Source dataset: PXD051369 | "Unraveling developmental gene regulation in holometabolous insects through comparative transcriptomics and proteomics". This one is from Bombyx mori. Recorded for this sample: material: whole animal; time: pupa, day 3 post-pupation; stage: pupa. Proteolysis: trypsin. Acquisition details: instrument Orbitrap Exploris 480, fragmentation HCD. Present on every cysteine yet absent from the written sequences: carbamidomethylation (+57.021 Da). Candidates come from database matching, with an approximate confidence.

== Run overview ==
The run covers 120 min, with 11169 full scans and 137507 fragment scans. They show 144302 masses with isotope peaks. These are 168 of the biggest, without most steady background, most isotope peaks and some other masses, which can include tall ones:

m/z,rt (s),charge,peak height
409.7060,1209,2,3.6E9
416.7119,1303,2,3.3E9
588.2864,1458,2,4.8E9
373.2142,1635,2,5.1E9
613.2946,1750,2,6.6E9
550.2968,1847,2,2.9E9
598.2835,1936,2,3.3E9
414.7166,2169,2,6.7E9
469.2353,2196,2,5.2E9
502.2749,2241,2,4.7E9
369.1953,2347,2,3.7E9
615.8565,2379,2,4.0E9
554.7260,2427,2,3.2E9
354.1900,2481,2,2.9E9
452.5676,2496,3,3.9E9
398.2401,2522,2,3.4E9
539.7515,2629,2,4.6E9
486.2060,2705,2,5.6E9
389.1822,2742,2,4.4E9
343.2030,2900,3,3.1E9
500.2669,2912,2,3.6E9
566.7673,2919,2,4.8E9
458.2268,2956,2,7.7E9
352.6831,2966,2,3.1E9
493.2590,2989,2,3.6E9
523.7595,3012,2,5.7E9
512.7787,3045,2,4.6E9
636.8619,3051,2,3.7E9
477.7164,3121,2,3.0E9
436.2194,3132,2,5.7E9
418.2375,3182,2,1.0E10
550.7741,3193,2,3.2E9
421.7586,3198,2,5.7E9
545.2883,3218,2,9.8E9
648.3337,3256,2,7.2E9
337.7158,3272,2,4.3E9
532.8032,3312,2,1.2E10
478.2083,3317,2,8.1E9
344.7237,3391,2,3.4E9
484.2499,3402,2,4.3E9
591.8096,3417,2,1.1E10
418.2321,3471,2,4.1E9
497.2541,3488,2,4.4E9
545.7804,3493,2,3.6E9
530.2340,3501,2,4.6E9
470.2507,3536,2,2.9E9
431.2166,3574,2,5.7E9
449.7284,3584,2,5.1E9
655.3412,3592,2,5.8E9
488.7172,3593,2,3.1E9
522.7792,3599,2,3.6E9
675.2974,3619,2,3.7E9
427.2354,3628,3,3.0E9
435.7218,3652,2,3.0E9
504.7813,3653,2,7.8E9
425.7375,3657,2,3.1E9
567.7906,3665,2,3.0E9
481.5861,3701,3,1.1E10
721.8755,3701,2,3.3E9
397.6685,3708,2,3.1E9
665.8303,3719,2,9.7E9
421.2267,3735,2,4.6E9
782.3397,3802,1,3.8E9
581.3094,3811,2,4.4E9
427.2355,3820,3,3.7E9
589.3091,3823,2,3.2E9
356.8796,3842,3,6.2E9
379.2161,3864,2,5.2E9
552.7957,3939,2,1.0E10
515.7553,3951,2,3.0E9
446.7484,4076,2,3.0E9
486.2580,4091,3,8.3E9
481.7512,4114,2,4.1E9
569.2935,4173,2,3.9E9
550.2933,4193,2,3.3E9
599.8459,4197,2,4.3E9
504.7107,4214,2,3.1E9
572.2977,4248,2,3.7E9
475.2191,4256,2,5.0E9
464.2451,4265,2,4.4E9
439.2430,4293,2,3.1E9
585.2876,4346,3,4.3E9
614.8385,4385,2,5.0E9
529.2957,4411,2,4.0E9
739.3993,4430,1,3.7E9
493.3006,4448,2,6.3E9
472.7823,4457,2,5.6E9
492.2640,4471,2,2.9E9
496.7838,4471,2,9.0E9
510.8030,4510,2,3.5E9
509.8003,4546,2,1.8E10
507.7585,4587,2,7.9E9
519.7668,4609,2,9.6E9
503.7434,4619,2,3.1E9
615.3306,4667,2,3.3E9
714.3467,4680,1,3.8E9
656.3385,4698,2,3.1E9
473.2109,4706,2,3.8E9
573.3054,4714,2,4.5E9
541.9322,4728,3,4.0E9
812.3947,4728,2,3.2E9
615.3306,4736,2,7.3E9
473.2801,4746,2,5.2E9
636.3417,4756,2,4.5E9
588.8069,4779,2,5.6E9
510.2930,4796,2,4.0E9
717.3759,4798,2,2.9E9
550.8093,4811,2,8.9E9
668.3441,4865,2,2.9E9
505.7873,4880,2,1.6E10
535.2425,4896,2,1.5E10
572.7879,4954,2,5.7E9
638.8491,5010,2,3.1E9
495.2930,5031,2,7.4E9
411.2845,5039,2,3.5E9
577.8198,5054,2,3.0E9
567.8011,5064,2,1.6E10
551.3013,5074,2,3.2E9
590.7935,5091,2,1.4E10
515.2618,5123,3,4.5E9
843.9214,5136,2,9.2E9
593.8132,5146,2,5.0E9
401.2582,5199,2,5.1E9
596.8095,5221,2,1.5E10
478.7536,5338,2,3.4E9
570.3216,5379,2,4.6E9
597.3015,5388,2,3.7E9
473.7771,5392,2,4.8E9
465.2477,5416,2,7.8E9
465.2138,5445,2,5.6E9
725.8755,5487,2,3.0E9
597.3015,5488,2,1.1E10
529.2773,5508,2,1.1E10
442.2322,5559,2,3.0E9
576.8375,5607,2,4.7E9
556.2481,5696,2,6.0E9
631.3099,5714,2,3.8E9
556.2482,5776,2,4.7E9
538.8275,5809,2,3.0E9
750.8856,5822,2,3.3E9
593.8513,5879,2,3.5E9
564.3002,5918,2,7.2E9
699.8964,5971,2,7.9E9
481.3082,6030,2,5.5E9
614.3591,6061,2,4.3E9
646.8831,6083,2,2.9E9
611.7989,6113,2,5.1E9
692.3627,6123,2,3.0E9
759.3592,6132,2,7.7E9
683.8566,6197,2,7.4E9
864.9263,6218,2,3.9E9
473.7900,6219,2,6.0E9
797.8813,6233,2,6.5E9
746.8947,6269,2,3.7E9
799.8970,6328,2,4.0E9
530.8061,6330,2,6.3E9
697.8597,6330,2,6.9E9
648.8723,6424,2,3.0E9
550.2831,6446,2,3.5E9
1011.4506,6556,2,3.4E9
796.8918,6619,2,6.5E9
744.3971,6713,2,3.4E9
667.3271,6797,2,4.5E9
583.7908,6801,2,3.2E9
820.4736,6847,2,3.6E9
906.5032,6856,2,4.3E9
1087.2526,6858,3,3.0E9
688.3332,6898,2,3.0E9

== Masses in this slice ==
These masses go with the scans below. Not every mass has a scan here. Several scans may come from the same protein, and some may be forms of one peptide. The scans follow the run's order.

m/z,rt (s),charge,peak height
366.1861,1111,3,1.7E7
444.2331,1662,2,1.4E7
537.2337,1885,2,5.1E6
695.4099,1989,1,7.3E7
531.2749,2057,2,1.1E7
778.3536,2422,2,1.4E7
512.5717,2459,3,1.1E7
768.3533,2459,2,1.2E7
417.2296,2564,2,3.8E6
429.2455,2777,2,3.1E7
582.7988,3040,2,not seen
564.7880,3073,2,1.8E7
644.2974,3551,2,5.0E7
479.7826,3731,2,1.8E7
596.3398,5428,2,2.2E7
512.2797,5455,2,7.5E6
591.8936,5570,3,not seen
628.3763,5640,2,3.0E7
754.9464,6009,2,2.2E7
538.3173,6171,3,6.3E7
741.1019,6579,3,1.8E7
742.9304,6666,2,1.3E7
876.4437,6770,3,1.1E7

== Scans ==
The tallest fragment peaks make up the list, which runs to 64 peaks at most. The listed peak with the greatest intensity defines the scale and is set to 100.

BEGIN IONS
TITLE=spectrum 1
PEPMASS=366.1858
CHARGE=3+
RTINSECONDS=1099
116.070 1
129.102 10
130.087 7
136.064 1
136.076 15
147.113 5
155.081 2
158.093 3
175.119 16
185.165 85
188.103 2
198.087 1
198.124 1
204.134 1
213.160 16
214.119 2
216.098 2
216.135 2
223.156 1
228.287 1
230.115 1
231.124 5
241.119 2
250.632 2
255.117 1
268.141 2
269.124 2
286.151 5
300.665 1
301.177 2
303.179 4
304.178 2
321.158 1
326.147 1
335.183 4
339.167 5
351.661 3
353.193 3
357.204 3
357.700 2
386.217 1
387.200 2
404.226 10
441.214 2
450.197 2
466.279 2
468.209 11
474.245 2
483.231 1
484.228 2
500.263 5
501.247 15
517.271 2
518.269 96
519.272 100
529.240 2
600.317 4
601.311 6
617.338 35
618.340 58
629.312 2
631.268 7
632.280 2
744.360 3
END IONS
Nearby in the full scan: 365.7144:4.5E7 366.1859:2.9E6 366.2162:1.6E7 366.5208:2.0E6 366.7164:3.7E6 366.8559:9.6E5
Peptide: unidentified

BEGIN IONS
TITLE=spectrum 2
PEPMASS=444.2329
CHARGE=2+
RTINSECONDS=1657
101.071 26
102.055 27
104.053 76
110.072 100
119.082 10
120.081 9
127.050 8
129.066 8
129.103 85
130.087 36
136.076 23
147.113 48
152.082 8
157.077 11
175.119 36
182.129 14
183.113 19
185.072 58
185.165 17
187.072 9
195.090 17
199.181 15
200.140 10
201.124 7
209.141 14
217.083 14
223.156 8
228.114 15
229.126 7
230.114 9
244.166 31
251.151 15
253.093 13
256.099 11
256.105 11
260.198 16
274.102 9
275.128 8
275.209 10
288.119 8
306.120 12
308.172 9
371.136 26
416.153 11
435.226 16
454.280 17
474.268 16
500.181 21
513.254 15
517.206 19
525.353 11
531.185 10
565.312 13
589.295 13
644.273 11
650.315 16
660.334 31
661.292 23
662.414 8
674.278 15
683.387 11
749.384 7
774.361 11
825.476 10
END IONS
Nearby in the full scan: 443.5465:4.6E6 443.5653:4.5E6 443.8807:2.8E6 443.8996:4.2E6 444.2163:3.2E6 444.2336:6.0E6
Peptide: QVADEAVR
Reliability: fair
Protein: hydroxymethylglutaryl-CoA lyase (692821, Q2F685), if the peptide is right
Peak labels: 101.071 = a1, 102.055 = E immonium, 175.119 = y1, 200.140 = a2, 229.126 = y4-NH3 2+, 435.226 = precursor-H2O 2+, 474.268 = y4, 589.295 = y5, 660.334 = y6

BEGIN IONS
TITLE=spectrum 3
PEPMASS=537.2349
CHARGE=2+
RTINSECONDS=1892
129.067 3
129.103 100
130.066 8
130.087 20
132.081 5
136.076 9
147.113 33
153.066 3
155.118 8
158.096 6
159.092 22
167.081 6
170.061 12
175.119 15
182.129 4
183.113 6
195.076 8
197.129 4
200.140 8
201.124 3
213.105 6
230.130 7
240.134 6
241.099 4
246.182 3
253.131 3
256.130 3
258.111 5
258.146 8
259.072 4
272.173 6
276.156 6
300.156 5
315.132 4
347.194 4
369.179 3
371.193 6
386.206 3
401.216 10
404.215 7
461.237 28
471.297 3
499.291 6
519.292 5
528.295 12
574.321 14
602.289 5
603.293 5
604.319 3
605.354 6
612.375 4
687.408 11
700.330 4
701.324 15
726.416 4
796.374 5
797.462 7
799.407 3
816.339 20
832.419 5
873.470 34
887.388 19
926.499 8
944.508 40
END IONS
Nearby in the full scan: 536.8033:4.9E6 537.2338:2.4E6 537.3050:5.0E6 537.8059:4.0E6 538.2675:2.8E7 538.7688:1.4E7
Peptide: WADGNEPER
Reliability: firm
Protein: Tetratricopeptide repeat protein 14 homolog (A0A8R2AIW7)
Peak labels: 159.092 = W immonium, 175.119 = y1, 230.130 = a2, 401.216 = y3, 701.324 = y6, 887.388 = y8
Probably mixed in: KAGELIGGAEK [z=2] - 147.113 = y1, 200.140 = b2, 276.156 = y2, 347.194 = y3, 386.206 = b4, 404.215 = y4, 461.237 = y5, 499.291 = b5, 574.321 = y6, 612.375 = b6, 687.408 = y7, 726.416 = b8, 873.470 = y9, 926.499 = b10, 944.508 = y10

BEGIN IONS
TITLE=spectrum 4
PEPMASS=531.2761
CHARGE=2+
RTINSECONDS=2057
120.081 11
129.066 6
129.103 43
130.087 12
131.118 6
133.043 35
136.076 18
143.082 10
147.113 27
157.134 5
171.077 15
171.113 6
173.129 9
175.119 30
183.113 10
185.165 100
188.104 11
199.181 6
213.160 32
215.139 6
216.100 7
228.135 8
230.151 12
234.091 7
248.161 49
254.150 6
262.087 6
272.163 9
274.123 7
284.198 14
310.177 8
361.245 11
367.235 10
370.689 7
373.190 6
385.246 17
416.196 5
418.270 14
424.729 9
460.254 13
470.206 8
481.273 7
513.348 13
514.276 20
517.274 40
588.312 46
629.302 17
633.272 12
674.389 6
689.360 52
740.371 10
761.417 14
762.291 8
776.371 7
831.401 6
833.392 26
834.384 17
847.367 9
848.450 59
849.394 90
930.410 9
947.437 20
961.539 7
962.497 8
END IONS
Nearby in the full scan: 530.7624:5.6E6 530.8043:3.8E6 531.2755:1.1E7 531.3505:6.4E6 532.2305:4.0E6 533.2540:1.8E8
Peptide: VLCTAGPTSR
Reliability: firm
Protein: Tetratricopeptide repeat protein 14 homolog (A0A8R2AIW7)
Peak labels: 133.043 = C(cam) immonium, 175.119 = y1, 185.165 = a2, 213.160 = b2, 373.190 = b3, 416.196 = y8-H2O 2+, 460.254 = y4, 517.274 = y5, 588.312 = y6, 689.360 = y7, 849.394 = y8
Probably mixed in: INGFDTHTR [z=2] - 228.135 = b2, 514.276 = y4, 629.302 = y5, 776.371 = y6, 833.392 = y7, 947.437 = y8

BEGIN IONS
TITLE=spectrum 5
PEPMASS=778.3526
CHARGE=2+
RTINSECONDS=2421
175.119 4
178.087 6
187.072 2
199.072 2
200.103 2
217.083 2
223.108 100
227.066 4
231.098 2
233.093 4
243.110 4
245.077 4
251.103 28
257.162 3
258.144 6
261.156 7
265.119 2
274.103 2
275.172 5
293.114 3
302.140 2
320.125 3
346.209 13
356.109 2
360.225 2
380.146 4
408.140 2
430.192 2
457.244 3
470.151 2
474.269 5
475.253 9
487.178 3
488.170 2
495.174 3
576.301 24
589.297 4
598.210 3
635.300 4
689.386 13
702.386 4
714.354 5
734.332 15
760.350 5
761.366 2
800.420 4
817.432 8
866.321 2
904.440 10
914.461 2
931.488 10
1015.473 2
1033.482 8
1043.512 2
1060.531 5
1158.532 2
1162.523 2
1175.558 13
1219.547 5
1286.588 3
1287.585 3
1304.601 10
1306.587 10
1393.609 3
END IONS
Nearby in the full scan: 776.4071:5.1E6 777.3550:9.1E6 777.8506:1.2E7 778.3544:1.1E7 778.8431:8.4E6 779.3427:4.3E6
Peptide: SYEDENQITEAQK picked at isotope +1
Reliability: firm
Protein: Tetratricopeptide repeat protein 14 homolog (A0A8R2AIW7)
Peak labels: 200.103 = internal-AQ, 217.083 = internal-ED-CO, 223.108 = a2, 227.066 = internal-ED-H2O, 231.098 = internal-TE, 233.093 = b2-H2O, 243.110 = internal-NQ, 245.077 = internal-ED, 251.103 = b2, 257.162 = y2-H2O, 258.144 = y2-NH3, 265.119 = internal-YE-CO, 275.172 = y2, 293.114 = internal-YE, 346.209 = y3, 380.146 = b3, 408.140 = internal-YED, 430.192 = internal-TEAQ, 457.244 = y4-H2O, 475.253 = y4, 487.178 = internal-DENQ, 495.174 = b4, 576.301 = y5, 689.386 = y6, 734.332 = y12 2+, 800.420 = y7-NH3, 866.321 = b7, 914.461 = y8-NH3, 931.488 = y8, 1043.512 = y9-NH3, 1060.531 = y9, 1158.532 = y10-NH3, 1175.558 = y10, 1286.588 = y11-H2O, 1287.585 = y11-NH3, 1304.601 = y11

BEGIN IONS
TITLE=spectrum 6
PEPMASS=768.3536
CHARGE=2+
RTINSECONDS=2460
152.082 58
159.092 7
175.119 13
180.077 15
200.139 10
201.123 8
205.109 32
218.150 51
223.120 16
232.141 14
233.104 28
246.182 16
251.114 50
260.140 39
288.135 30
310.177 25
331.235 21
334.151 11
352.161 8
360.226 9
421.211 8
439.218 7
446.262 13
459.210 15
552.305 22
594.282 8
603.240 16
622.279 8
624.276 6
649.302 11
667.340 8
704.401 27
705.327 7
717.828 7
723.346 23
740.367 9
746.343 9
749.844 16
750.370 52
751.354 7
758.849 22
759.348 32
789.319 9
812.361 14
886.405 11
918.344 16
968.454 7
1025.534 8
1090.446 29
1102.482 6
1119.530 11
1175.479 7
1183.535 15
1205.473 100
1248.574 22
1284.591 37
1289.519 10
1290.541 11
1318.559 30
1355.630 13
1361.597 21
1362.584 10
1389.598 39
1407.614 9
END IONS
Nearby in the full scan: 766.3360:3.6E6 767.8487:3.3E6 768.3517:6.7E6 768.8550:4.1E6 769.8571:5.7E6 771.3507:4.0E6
Peptide: TWESERGEDDLAK
Reliability: firm
Protein: Tetratricopeptide repeat protein 14 homolog (A0A8R2AIW7)
Peak labels: 159.092 = W immonium, 200.139 = y2-H2O, 201.123 = y2-NH3, 218.150 = y2, 260.140 = a2, 288.135 = b2, 331.235 = y3, 446.262 = y4, 603.240 = b10 2+, 717.828 = y12 2+, 759.348 = precursor-H2O 2+, 1090.446 = b9, 1119.530 = y10, 1205.473 = b10, 1248.574 = y11, 1318.559 = b11, 1361.597 = a12, 1389.598 = b12

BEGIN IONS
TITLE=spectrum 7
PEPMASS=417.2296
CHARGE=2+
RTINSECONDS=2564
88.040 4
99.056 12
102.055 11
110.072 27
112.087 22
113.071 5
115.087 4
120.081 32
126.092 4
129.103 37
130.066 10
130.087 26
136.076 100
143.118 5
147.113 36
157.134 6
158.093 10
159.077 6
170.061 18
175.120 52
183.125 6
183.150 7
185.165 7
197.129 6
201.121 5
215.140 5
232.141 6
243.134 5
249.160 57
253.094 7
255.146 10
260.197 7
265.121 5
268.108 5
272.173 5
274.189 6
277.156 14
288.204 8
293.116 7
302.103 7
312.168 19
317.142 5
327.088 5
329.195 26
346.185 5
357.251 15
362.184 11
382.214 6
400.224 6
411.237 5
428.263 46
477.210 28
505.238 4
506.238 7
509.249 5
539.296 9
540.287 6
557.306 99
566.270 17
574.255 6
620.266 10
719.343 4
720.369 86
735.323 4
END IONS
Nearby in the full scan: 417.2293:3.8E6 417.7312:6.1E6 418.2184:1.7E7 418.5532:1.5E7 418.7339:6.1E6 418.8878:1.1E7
Peptide: IYEVGPR
Reliability: firm
Protein: hydroxymethylglutaryl-CoA lyase (692821, Q2F685)
Peak labels: 102.055 = E immonium, 112.087 = R-NH3 immonium, 136.076 = Y immonium, 158.093 = y1-NH3, 175.120 = y1, 249.160 = a2, 255.146 = y2-NH3, 265.121 = internal-YE-CO, 272.173 = y2, 277.156 = b2, 293.116 = internal-YE, 312.168 = y3-NH3, 329.195 = y3, 411.237 = y4-NH3, 428.263 = y4, 539.296 = y5-H2O, 557.306 = y5, 720.369 = y6

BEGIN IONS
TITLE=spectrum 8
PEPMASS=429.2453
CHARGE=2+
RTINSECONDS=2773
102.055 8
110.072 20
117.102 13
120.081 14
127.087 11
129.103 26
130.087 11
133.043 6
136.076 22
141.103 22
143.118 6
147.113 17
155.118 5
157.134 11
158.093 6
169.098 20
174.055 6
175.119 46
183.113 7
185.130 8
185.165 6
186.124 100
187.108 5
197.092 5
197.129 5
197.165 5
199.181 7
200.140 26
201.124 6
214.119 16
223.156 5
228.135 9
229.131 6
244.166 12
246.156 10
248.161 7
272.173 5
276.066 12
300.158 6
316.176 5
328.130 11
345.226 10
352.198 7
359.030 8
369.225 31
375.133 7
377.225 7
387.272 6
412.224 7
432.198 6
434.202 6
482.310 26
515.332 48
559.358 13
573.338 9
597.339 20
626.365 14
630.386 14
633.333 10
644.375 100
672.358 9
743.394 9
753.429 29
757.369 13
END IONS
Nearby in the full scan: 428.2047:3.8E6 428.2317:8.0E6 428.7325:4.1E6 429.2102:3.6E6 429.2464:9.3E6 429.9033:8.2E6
Peptide: NVEGLVAR
Reliability: firm
Protein: Tetratricopeptide repeat protein 14 homolog (A0A8R2AIW7)
Peak labels: 102.055 = E immonium, 158.093 = y1-NH3, 175.119 = y1, 186.124 = a2, 197.092 = b2-NH3, 214.119 = b2, 229.131 = y2-NH3, 246.156 = y2, 300.158 = internal-EGL, 345.226 = y3, 515.332 = y5, 626.365 = y6-H2O, 644.375 = y6

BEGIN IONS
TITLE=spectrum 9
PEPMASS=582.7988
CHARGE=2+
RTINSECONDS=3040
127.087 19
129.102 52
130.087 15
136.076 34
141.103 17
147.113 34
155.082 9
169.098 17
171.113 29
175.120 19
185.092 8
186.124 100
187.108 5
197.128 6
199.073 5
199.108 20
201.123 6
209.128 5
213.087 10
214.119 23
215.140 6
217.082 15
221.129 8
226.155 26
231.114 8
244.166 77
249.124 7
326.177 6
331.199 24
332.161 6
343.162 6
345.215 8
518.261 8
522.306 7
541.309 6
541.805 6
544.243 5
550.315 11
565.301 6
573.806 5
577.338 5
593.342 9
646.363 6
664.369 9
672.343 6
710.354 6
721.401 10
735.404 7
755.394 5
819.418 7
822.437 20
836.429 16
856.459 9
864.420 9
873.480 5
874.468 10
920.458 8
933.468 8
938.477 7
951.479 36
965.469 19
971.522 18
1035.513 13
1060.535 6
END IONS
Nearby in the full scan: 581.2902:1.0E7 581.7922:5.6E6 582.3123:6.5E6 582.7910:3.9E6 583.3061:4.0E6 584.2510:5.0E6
Peptide: NVESASFVSPK
Reliability: firm
Protein: hydroxymethylglutaryl-CoA lyase (692821, Q2F685)
Peak labels: 129.102 = y1-H2O, 130.087 = y1-NH3, 147.113 = y1, 186.124 = a2, 214.119 = b2, 244.166 = y2, 331.199 = y3, 343.162 = b3, 577.338 = y5, 646.363 = y6-H2O, 664.369 = y6, 735.404 = y7, 822.437 = y8, 933.468 = y9-H2O, 951.479 = y9
Probably mixed in: KPDIM(ox)AFTPK [z=2] - 226.155 = b2, 345.215 = y3, 672.343 = b6, 710.354 = y6, 920.458 = b8, 1035.513 = y9

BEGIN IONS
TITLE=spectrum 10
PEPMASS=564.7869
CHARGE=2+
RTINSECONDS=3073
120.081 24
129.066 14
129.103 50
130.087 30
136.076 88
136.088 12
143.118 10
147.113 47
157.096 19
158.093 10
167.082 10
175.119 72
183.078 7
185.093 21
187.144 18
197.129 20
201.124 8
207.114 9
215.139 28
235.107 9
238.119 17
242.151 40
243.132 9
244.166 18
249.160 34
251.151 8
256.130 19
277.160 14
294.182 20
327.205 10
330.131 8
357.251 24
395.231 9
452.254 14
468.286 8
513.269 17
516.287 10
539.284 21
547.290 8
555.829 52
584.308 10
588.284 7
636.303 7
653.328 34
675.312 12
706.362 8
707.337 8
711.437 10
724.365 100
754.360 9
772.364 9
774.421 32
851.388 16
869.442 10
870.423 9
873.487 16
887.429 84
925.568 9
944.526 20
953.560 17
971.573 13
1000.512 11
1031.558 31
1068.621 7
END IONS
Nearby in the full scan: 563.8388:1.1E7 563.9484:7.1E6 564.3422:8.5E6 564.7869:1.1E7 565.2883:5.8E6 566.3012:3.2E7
Peptide: GALYANSGTFK
Reliability: firm
Protein: Tetratricopeptide repeat protein 14 homolog (A0A8R2AIW7)
Peak labels: 120.081 = F immonium, 129.066 = b2, 129.103 = y1-H2O, 130.087 = y1-NH3, 136.076 = Y immonium, 147.113 = y1, 207.114 = internal-YA-CO, 235.107 = internal-YA, 242.151 = b3, 294.182 = y2, 395.231 = y3, 452.254 = y4, 539.284 = y5, 636.303 = y6-NH3, 653.328 = y6, 706.362 = y7-H2O, 707.337 = y7-NH3, 724.365 = y7, 887.429 = y8, 1000.512 = y9

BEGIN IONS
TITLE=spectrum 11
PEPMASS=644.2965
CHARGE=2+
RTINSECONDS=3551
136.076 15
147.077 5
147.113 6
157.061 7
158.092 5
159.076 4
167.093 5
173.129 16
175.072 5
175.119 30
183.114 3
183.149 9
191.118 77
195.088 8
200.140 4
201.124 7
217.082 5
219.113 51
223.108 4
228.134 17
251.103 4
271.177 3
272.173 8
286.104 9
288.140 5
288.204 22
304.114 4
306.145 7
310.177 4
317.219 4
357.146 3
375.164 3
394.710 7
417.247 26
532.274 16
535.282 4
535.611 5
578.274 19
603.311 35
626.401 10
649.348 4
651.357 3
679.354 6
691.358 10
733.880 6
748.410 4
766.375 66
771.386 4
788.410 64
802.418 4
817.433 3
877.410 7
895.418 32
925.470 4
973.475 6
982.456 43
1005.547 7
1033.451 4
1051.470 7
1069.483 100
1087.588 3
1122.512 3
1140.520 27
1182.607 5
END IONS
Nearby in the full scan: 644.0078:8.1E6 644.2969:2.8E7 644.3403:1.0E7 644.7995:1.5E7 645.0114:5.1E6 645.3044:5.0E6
Peptide: FASSEYADELR
Reliability: firm
Protein: Tetratricopeptide repeat protein 14 homolog (A0A8R2AIW7)
Peak labels: 136.076 = Y immonium, 147.077 = internal-SS-CO, 157.061 = internal-SS-H2O, 158.092 = y1-NH3, 159.076 = internal-AS, 175.072 = internal-SS, 175.119 = y1, 191.118 = a2, 217.082 = internal-SE, 219.113 = b2, 271.177 = y2-NH3, 286.104 = internal-SSE-H2O, 288.204 = y2, 304.114 = internal-SSE, 306.145 = b3, 375.164 = b4-H2O, 417.247 = y3, 532.274 = y4, 603.311 = y5, 766.375 = y6, 877.410 = y7-H2O, 895.418 = y7, 982.456 = y8, 1051.470 = y9-H2O, 1069.483 = y9, 1122.512 = y10-H2O, 1140.520 = y10
Probably mixed in: INVHGGAVSLGHPIGMSGAR [z=3] - 228.134 = b2, 578.274 = y6, 649.348 = b7, 691.358 = y7, 748.410 = b8, 788.410 = y8, 925.470 = y9, 1005.547 = b11, 1182.607 = y12

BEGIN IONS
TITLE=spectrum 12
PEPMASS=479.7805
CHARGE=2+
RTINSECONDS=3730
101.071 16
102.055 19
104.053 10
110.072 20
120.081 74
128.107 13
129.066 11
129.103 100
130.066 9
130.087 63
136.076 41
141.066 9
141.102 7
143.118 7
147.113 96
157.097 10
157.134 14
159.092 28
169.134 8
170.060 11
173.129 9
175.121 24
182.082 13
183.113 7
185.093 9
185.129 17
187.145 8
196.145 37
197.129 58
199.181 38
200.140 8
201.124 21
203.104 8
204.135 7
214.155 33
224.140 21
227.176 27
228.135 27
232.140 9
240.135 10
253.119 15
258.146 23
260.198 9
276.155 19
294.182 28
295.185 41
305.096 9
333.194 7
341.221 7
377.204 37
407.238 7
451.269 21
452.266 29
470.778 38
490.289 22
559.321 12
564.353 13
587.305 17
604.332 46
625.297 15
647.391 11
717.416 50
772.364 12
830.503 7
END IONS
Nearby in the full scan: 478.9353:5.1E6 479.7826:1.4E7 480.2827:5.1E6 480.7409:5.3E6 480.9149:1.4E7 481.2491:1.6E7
Peptide: QLLNLTEK
Reliability: firm
Protein: Tetratricopeptide repeat protein 14 homolog (A0A8R2AIW7)
Peak labels: 101.071 = a1, 102.055 = E immonium, 129.103 = y1-H2O, 130.087 = y1-NH3, 147.113 = y1, 214.155 = a2, 224.140 = b2-H2O, 258.146 = y2-H2O, 276.155 = y2, 341.221 = internal-LLN, 377.204 = y3, 407.238 = y7-NH3 2+, 451.269 = b4-H2O, 470.778 = precursor-H2O 2+, 490.289 = y4, 564.353 = b5-H2O, 587.305 = y5-NH3, 604.332 = y5, 717.416 = y6, 830.503 = y7

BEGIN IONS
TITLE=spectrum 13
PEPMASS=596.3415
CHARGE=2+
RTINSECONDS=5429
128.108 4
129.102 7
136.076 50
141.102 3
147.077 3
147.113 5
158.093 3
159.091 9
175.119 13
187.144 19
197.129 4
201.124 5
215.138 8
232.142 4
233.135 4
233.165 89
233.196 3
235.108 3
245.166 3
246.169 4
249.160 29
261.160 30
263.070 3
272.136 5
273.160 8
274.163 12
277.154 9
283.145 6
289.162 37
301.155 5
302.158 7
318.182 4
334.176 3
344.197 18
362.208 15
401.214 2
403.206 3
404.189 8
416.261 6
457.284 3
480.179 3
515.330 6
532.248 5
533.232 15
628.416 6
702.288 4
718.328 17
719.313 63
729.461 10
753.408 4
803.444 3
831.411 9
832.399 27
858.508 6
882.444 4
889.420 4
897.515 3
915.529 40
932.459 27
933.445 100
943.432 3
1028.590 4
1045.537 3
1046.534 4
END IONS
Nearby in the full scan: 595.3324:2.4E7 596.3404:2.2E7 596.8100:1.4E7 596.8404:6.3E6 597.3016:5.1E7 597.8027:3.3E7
Peptide: YLGETLVALGR
Reliability: firm
Protein: Tetratricopeptide repeat protein 14 homolog (A0A8R2AIW7)
Peak labels: 136.076 = Y immonium, 158.093 = y1-NH3, 175.119 = y1, 232.142 = y2, 249.160 = a2, 277.154 = b2, 334.176 = b3, 416.261 = y4, 515.330 = y5, 628.416 = y6, 729.461 = y7, 858.508 = y8, 897.515 = y9-H2O, 915.529 = y9
Probably mixed in: FITLWENNR [z=2] - 261.160 = b2, 289.162 = y2, 362.208 = b3, 403.206 = y3, 532.248 = y4, 718.328 = y5, 831.411 = y6, 932.459 = y7, 1045.537 = y8

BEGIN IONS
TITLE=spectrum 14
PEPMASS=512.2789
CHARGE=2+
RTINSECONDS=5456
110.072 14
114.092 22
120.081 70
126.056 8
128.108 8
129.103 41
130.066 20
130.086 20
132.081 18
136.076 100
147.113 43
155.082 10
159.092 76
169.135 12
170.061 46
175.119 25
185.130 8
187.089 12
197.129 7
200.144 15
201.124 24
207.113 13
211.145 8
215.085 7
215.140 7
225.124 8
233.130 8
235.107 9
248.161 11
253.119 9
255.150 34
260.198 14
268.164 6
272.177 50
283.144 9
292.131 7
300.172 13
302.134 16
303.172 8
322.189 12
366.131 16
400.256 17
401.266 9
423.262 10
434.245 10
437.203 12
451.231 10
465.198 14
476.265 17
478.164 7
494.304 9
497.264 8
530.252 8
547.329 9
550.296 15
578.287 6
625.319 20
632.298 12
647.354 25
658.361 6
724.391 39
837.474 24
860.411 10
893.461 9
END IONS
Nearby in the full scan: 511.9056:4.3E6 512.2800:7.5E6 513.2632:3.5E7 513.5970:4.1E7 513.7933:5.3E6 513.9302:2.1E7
Peptide: WLVSDYIK
Reliability: firm
Protein: Cleavage and polyadenylation specificity factor 73 (A0A8R2R0F2)
Peak labels: 129.103 = y1-H2O, 130.086 = y1-NH3, 136.076 = Y immonium, 147.113 = y1, 159.092 = W immonium, 260.198 = y2, 272.177 = a2, 300.172 = b2, 302.134 = internal-VSD, 366.131 = internal-SDY, 423.262 = y3, 465.198 = internal-VSDY, 625.319 = y5, 724.391 = y6, 837.474 = y7

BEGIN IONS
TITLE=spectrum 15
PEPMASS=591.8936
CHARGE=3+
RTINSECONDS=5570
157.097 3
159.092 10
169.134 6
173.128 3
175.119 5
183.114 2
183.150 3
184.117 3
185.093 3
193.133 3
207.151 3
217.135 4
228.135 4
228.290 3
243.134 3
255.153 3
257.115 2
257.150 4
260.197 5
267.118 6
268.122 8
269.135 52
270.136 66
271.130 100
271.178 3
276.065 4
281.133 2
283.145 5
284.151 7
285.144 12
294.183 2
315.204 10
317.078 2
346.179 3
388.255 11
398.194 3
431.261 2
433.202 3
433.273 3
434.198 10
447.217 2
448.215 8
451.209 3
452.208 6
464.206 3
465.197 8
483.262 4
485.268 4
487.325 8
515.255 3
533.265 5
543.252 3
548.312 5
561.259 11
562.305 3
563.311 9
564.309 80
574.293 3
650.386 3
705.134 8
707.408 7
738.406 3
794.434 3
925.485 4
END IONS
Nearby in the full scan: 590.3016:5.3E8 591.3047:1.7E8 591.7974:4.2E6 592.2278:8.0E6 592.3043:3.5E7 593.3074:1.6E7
Peptide: none found

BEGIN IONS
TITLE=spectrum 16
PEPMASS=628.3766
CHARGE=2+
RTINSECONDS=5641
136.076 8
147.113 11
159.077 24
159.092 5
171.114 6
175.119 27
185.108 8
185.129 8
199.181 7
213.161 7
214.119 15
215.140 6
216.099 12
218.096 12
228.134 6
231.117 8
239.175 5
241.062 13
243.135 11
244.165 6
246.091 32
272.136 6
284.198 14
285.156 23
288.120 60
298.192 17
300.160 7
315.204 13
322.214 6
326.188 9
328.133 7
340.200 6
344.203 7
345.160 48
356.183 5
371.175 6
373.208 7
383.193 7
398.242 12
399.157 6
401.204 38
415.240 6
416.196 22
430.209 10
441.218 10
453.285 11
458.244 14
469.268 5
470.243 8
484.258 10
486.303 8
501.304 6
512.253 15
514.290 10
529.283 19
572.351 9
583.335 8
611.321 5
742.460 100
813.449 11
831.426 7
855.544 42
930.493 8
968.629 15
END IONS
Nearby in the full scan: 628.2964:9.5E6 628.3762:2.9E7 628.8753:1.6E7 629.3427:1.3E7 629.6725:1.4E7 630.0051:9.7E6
Peptide: TGELIIGAVINR
Reliability: good
Protein: Tetratricopeptide repeat protein 14 homolog (A0A8R2AIW7)
Peak labels: 159.077 = b2, 175.119 = y1, 228.134 = internal-GAV, 272.136 = y2-NH3, 284.198 = internal-IIG, 288.120 = b3, 373.208 = a4, 383.193 = b4-H2O, 398.242 = internal-AVIN, 401.204 = b4, 514.290 = b5, 572.351 = y5, 742.460 = y7, 855.544 = y8, 968.629 = y9

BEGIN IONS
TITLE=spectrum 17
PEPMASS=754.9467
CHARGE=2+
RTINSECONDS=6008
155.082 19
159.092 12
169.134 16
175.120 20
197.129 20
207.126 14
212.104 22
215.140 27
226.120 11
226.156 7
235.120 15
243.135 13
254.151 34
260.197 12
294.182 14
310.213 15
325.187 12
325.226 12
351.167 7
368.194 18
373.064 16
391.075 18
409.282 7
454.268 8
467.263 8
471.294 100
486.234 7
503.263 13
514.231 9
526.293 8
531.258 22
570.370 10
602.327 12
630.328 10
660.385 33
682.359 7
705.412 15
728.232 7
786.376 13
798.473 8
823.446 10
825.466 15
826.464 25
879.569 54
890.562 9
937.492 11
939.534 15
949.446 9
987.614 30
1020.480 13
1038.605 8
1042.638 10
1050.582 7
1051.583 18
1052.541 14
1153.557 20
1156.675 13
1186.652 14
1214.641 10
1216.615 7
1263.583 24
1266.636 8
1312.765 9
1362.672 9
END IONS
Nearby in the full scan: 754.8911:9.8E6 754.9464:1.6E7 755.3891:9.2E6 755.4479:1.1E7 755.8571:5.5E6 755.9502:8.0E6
Peptide: VPGVNYPVLVPNLK
Reliability: firm
Protein: hydroxymethylglutaryl-CoA lyase (692821, Q2F685)
Peak labels: 169.134 = a2, 197.129 = b2, 226.156 = a3, 254.151 = b3, 260.197 = y2, 310.213 = internal-PVL, 325.187 = internal-PNL, 368.194 = internal-PGVN, 409.282 = internal-PVLV, 454.268 = y4-NH3, 467.263 = b5, 471.294 = y4, 531.258 = internal-PGVNY, 630.328 = b6, 705.412 = y13 2+, 879.569 = y8, 939.534 = b9, 1038.605 = b10, 1042.638 = y9, 1156.675 = y10, 1312.765 = y12

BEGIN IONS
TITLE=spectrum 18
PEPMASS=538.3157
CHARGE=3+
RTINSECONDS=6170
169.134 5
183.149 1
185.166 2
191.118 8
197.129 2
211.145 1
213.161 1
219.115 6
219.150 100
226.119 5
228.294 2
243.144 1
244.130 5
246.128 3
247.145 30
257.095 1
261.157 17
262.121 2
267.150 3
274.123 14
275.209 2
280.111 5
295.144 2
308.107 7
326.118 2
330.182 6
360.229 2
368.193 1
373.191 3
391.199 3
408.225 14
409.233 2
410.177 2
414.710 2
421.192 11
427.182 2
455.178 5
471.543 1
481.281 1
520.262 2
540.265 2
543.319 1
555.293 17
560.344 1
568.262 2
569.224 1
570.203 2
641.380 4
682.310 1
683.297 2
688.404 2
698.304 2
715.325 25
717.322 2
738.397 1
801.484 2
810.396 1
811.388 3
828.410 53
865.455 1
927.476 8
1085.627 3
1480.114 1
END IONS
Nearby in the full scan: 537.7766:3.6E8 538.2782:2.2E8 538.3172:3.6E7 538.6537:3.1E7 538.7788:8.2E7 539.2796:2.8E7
Peptide: AFLPVGNIIQAVDKK
Reliability: good
Protein: Tetratricopeptide repeat protein 14 homolog (A0A8R2AIW7)
Peak labels: 191.118 = a2, 219.115 = b2, 275.209 = y2, 543.319 = y10 2+, 560.344 = y5, 641.380 = y12 2+, 688.404 = y6, 801.484 = y7, 1085.627 = y10
Probably mixed in: FVLCFFNK [z=2] - 247.145 = b2, 261.157 = y2, 360.229 = b3, 408.225 = y3, 520.262 = b4, 555.293 = y4, 715.325 = y5, 828.410 = y6, 927.476 = y7

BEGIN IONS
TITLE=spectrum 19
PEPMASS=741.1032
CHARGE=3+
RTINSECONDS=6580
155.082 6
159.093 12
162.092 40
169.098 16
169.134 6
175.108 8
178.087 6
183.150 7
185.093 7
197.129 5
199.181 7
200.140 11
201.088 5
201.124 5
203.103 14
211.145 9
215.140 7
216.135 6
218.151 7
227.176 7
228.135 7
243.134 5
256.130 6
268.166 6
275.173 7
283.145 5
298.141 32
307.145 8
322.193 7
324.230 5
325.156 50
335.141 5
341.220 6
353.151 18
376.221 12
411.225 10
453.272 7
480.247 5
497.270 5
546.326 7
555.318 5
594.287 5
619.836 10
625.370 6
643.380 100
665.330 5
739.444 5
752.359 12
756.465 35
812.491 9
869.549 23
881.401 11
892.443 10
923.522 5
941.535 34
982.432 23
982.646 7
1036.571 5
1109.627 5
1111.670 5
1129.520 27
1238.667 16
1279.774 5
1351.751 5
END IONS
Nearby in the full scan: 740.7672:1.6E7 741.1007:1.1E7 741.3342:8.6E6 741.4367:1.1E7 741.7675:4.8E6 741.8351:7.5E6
Peptide: TTASKPLIEPAELLLPGLTGAK picked at isotope +1
Reliability: firm
Protein: Tetratricopeptide repeat protein 14 homolog (A0A8R2AIW7)
Peak labels: 155.082 = internal-PG, 169.098 = internal-PA, 175.108 = a2, 183.150 = internal-PL-CO, 185.093 = b2-H2O, 197.129 = internal-LT-H2O, 199.181 = internal-LI-CO, 200.140 = y2-H2O, 201.088 = internal-AE, 201.124 = y2-NH3, 203.103 = b2, 211.145 = internal-PL, 215.140 = internal-LT, 216.135 = internal-SK, 218.151 = y2, 227.176 = internal-LI, 243.134 = internal-IE, 256.130 = b3-H2O, 268.166 = internal-LPG, 275.173 = y3, 298.141 = internal-EPA, 322.193 = y7 2+, 324.230 = internal-PLI, 376.221 = y4, 411.225 = internal-IEPA, 453.272 = internal-PLIE, 497.270 = internal-PGLTGA, 546.326 = y6, 555.318 = b11 2+, 619.836 = b12 2+, 625.370 = y7-H2O, 643.380 = y7, 739.444 = y8-NH3, 756.465 = y8, 812.491 = b8, 869.549 = y9, 923.522 = b9-H2O, 941.535 = b9, 1109.627 = b11, 1111.670 = y11, 1238.667 = b12, 1279.774 = y13, 1351.751 = b13

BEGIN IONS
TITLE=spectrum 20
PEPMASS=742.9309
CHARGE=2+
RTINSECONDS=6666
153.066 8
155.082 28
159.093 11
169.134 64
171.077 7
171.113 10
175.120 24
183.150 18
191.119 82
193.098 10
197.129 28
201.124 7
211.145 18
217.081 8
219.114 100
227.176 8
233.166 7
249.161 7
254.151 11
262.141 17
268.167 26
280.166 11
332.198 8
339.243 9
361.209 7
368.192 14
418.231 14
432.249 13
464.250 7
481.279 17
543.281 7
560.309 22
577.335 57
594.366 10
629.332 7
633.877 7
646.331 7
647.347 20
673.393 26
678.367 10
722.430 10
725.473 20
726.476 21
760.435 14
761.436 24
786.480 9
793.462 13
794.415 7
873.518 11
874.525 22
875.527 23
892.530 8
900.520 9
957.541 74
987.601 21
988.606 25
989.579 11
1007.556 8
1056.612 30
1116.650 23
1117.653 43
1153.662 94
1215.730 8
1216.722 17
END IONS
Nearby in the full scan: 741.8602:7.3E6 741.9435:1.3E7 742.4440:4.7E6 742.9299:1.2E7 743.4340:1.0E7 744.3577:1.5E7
Relative to scan 18, this peptide measures about 128.08 Da lighter. Recurring here: scan 18's b2. Shifted by that mass, divided by the ion's charge: that scan's y7 to 673.393 (y6 here), y10 to 957.541 (y9 here), y12 2+ to 577.335 (y11 2+ here).
Peptide: AFLPVGNIIQAVDK
Reliability: firm
Protein: Tetratricopeptide repeat protein 14 homolog (A0A8R2AIW7)
Peak labels: 169.134 = internal-PV-CO, 171.113 = internal-AV, 183.150 = internal-LP-CO, 191.119 = a2, 197.129 = internal-PV, 211.145 = internal-LP, 219.114 = b2, 227.176 = internal-II, 254.151 = internal-PVG, 262.141 = y2, 332.198 = b3, 361.209 = y3, 368.192 = internal-PVGN, 432.249 = y4, 481.279 = internal-PVGNI, 543.281 = y5-NH3, 560.309 = y5, 577.335 = y11 2+, 594.366 = internal-PVGNII, 633.877 = y12 2+, 673.393 = y6, 786.480 = y7, 900.520 = y8, 957.541 = y9, 1056.612 = y10, 1153.662 = y11
Probably mixed in: GPLVELLISSNIAR [z=2] - 155.082 = b2, 175.120 = y1, 268.167 = b3, 647.347 = y6, 760.435 = y7, 873.518 = y8

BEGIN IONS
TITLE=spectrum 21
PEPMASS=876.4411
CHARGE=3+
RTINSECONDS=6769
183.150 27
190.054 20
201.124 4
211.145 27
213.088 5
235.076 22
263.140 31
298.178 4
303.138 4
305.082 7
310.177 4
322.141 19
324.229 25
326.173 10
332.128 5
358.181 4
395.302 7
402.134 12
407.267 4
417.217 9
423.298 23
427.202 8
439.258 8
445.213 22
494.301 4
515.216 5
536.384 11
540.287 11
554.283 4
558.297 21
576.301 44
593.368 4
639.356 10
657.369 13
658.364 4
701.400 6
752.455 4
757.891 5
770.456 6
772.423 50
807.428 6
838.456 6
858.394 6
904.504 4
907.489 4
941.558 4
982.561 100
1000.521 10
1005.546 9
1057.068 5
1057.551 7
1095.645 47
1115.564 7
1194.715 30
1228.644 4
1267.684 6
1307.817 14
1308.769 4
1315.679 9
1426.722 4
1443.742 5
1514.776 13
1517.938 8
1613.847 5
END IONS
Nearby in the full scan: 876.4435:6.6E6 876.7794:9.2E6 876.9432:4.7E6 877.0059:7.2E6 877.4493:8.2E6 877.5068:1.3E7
Peptide: (ac)-M(ox)DPLLDASLVAQSINYHGQQLQK
Reliability: firm
Protein: Tetratricopeptide repeat protein 14 homolog (A0A8R2AIW7)
Peak labels: 190.054 = b1, 305.082 = b2, 402.134 = b3, 515.216 = b4, 701.400 = y6, 757.891 = y13 2+, 807.428 = y14 2+, 838.456 = y7, 907.489 = y16 2+, 1000.521 = y18 2+, 1057.068 = y19 2+, 1115.564 = y9, 1228.644 = y10, 1315.679 = y11, 1426.722 = y12-NH3, 1443.742 = y12, 1514.776 = y13, 1613.847 = y14
Probably mixed in: SM(ox)PLLVLPIPVPASSSK [z=2] - 235.076 = b2, 332.128 = b3, 445.213 = b4, 558.297 = b5, 576.301 = y6, 657.369 = b6, 770.456 = b7, 772.423 = y8, 982.561 = y10, 1095.645 = y11, 1194.715 = y12, 1517.938 = y15

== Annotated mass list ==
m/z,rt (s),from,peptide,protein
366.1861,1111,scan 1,unassigned,-
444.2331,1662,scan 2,QVADEAVR (uncertain),"hydroxymethylglutaryl-CoA lyase (Q2F685), if the peptide is right"
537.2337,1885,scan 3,WADGNEPER,Tetratricopeptide repeat protein 14 homolog (A0A8R2AIW7)
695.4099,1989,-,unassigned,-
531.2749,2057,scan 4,VLCTAGPTSR,Tetratricopeptide repeat protein 14 homolog (A0A8R2AIW7)
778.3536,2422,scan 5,SYEDENQITEAQK picked at isotope +1,Tetratricopeptide repeat protein 14 homolog (A0A8R2AIW7)
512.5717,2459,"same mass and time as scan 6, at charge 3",TWESERGEDDLAK,Tetratricopeptide repeat protein 14 homolog (A0A8R2AIW7)
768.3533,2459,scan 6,TWESERGEDDLAK,Tetratricopeptide repeat protein 14 homolog (A0A8R2AIW7)
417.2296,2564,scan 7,IYEVGPR,hydroxymethylglutaryl-CoA lyase (Q2F685)
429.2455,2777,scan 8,NVEGLVAR,Tetratricopeptide repeat protein 14 homolog (A0A8R2AIW7)
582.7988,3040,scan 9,NVESASFVSPK,hydroxymethylglutaryl-CoA lyase (Q2F685)
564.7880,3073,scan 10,GALYANSGTFK,Tetratricopeptide repeat protein 14 homolog (A0A8R2AIW7)
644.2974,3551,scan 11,FASSEYADELR,Tetratricopeptide repeat protein 14 homolog (A0A8R2AIW7)
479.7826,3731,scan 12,QLLNLTEK,Tetratricopeptide repeat protein 14 homolog (A0A8R2AIW7)
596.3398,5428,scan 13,YLGETLVALGR,Tetratricopeptide repeat protein 14 homolog (A0A8R2AIW7)
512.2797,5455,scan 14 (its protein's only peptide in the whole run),WLVSDYIK,Cleavage and polyadenylation specificity factor 73 (A0A8R2R0F2) (rests on one peptide)
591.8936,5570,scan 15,unassigned,-
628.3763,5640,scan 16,TGELIIGAVINR,Tetratricopeptide repeat protein 14 homolog (A0A8R2AIW7)
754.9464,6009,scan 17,VPGVNYPVLVPNLK,hydroxymethylglutaryl-CoA lyase (Q2F685)
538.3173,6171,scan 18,AFLPVGNIIQAVDKK,Tetratricopeptide repeat protein 14 homolog (A0A8R2AIW7)
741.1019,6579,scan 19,TTASKPLIEPAELLLPGLTGAK picked at isotope +1,Tetratricopeptide repeat protein 14 homolog (A0A8R2AIW7)
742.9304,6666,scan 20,AFLPVGNIIQAVDK,Tetratricopeptide repeat protein 14 homolog (A0A8R2AIW7)
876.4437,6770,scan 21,(ac)-M(ox)DPLLDASLVAQSINYHGQQLQK,Tetratricopeptide repeat protein 14 homolog (A0A8R2AIW7)

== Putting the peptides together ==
- Scans 3, 4, 5, 6, 8, 10, 11, 12, 13, 16, 18, 19, 20 and 21: 14 peptides of Tetratricopeptide repeat protein 14 homolog (A0A8R2AIW7). These scans cover residues 1-36, 130-141, 150-159, 168-182, 291-301, 342-360, 382-405, 431-452, 462-469 and 1141-1149 of its 1163 residues.
- Scans 7, 9 and 17: 3 peptides of hydroxymethylglutaryl-CoA lyase (692821, Q2F685). These scans cover residues 32-38, 67-77 and 95-108 of its 338 residues. Scan 2 may belong here too.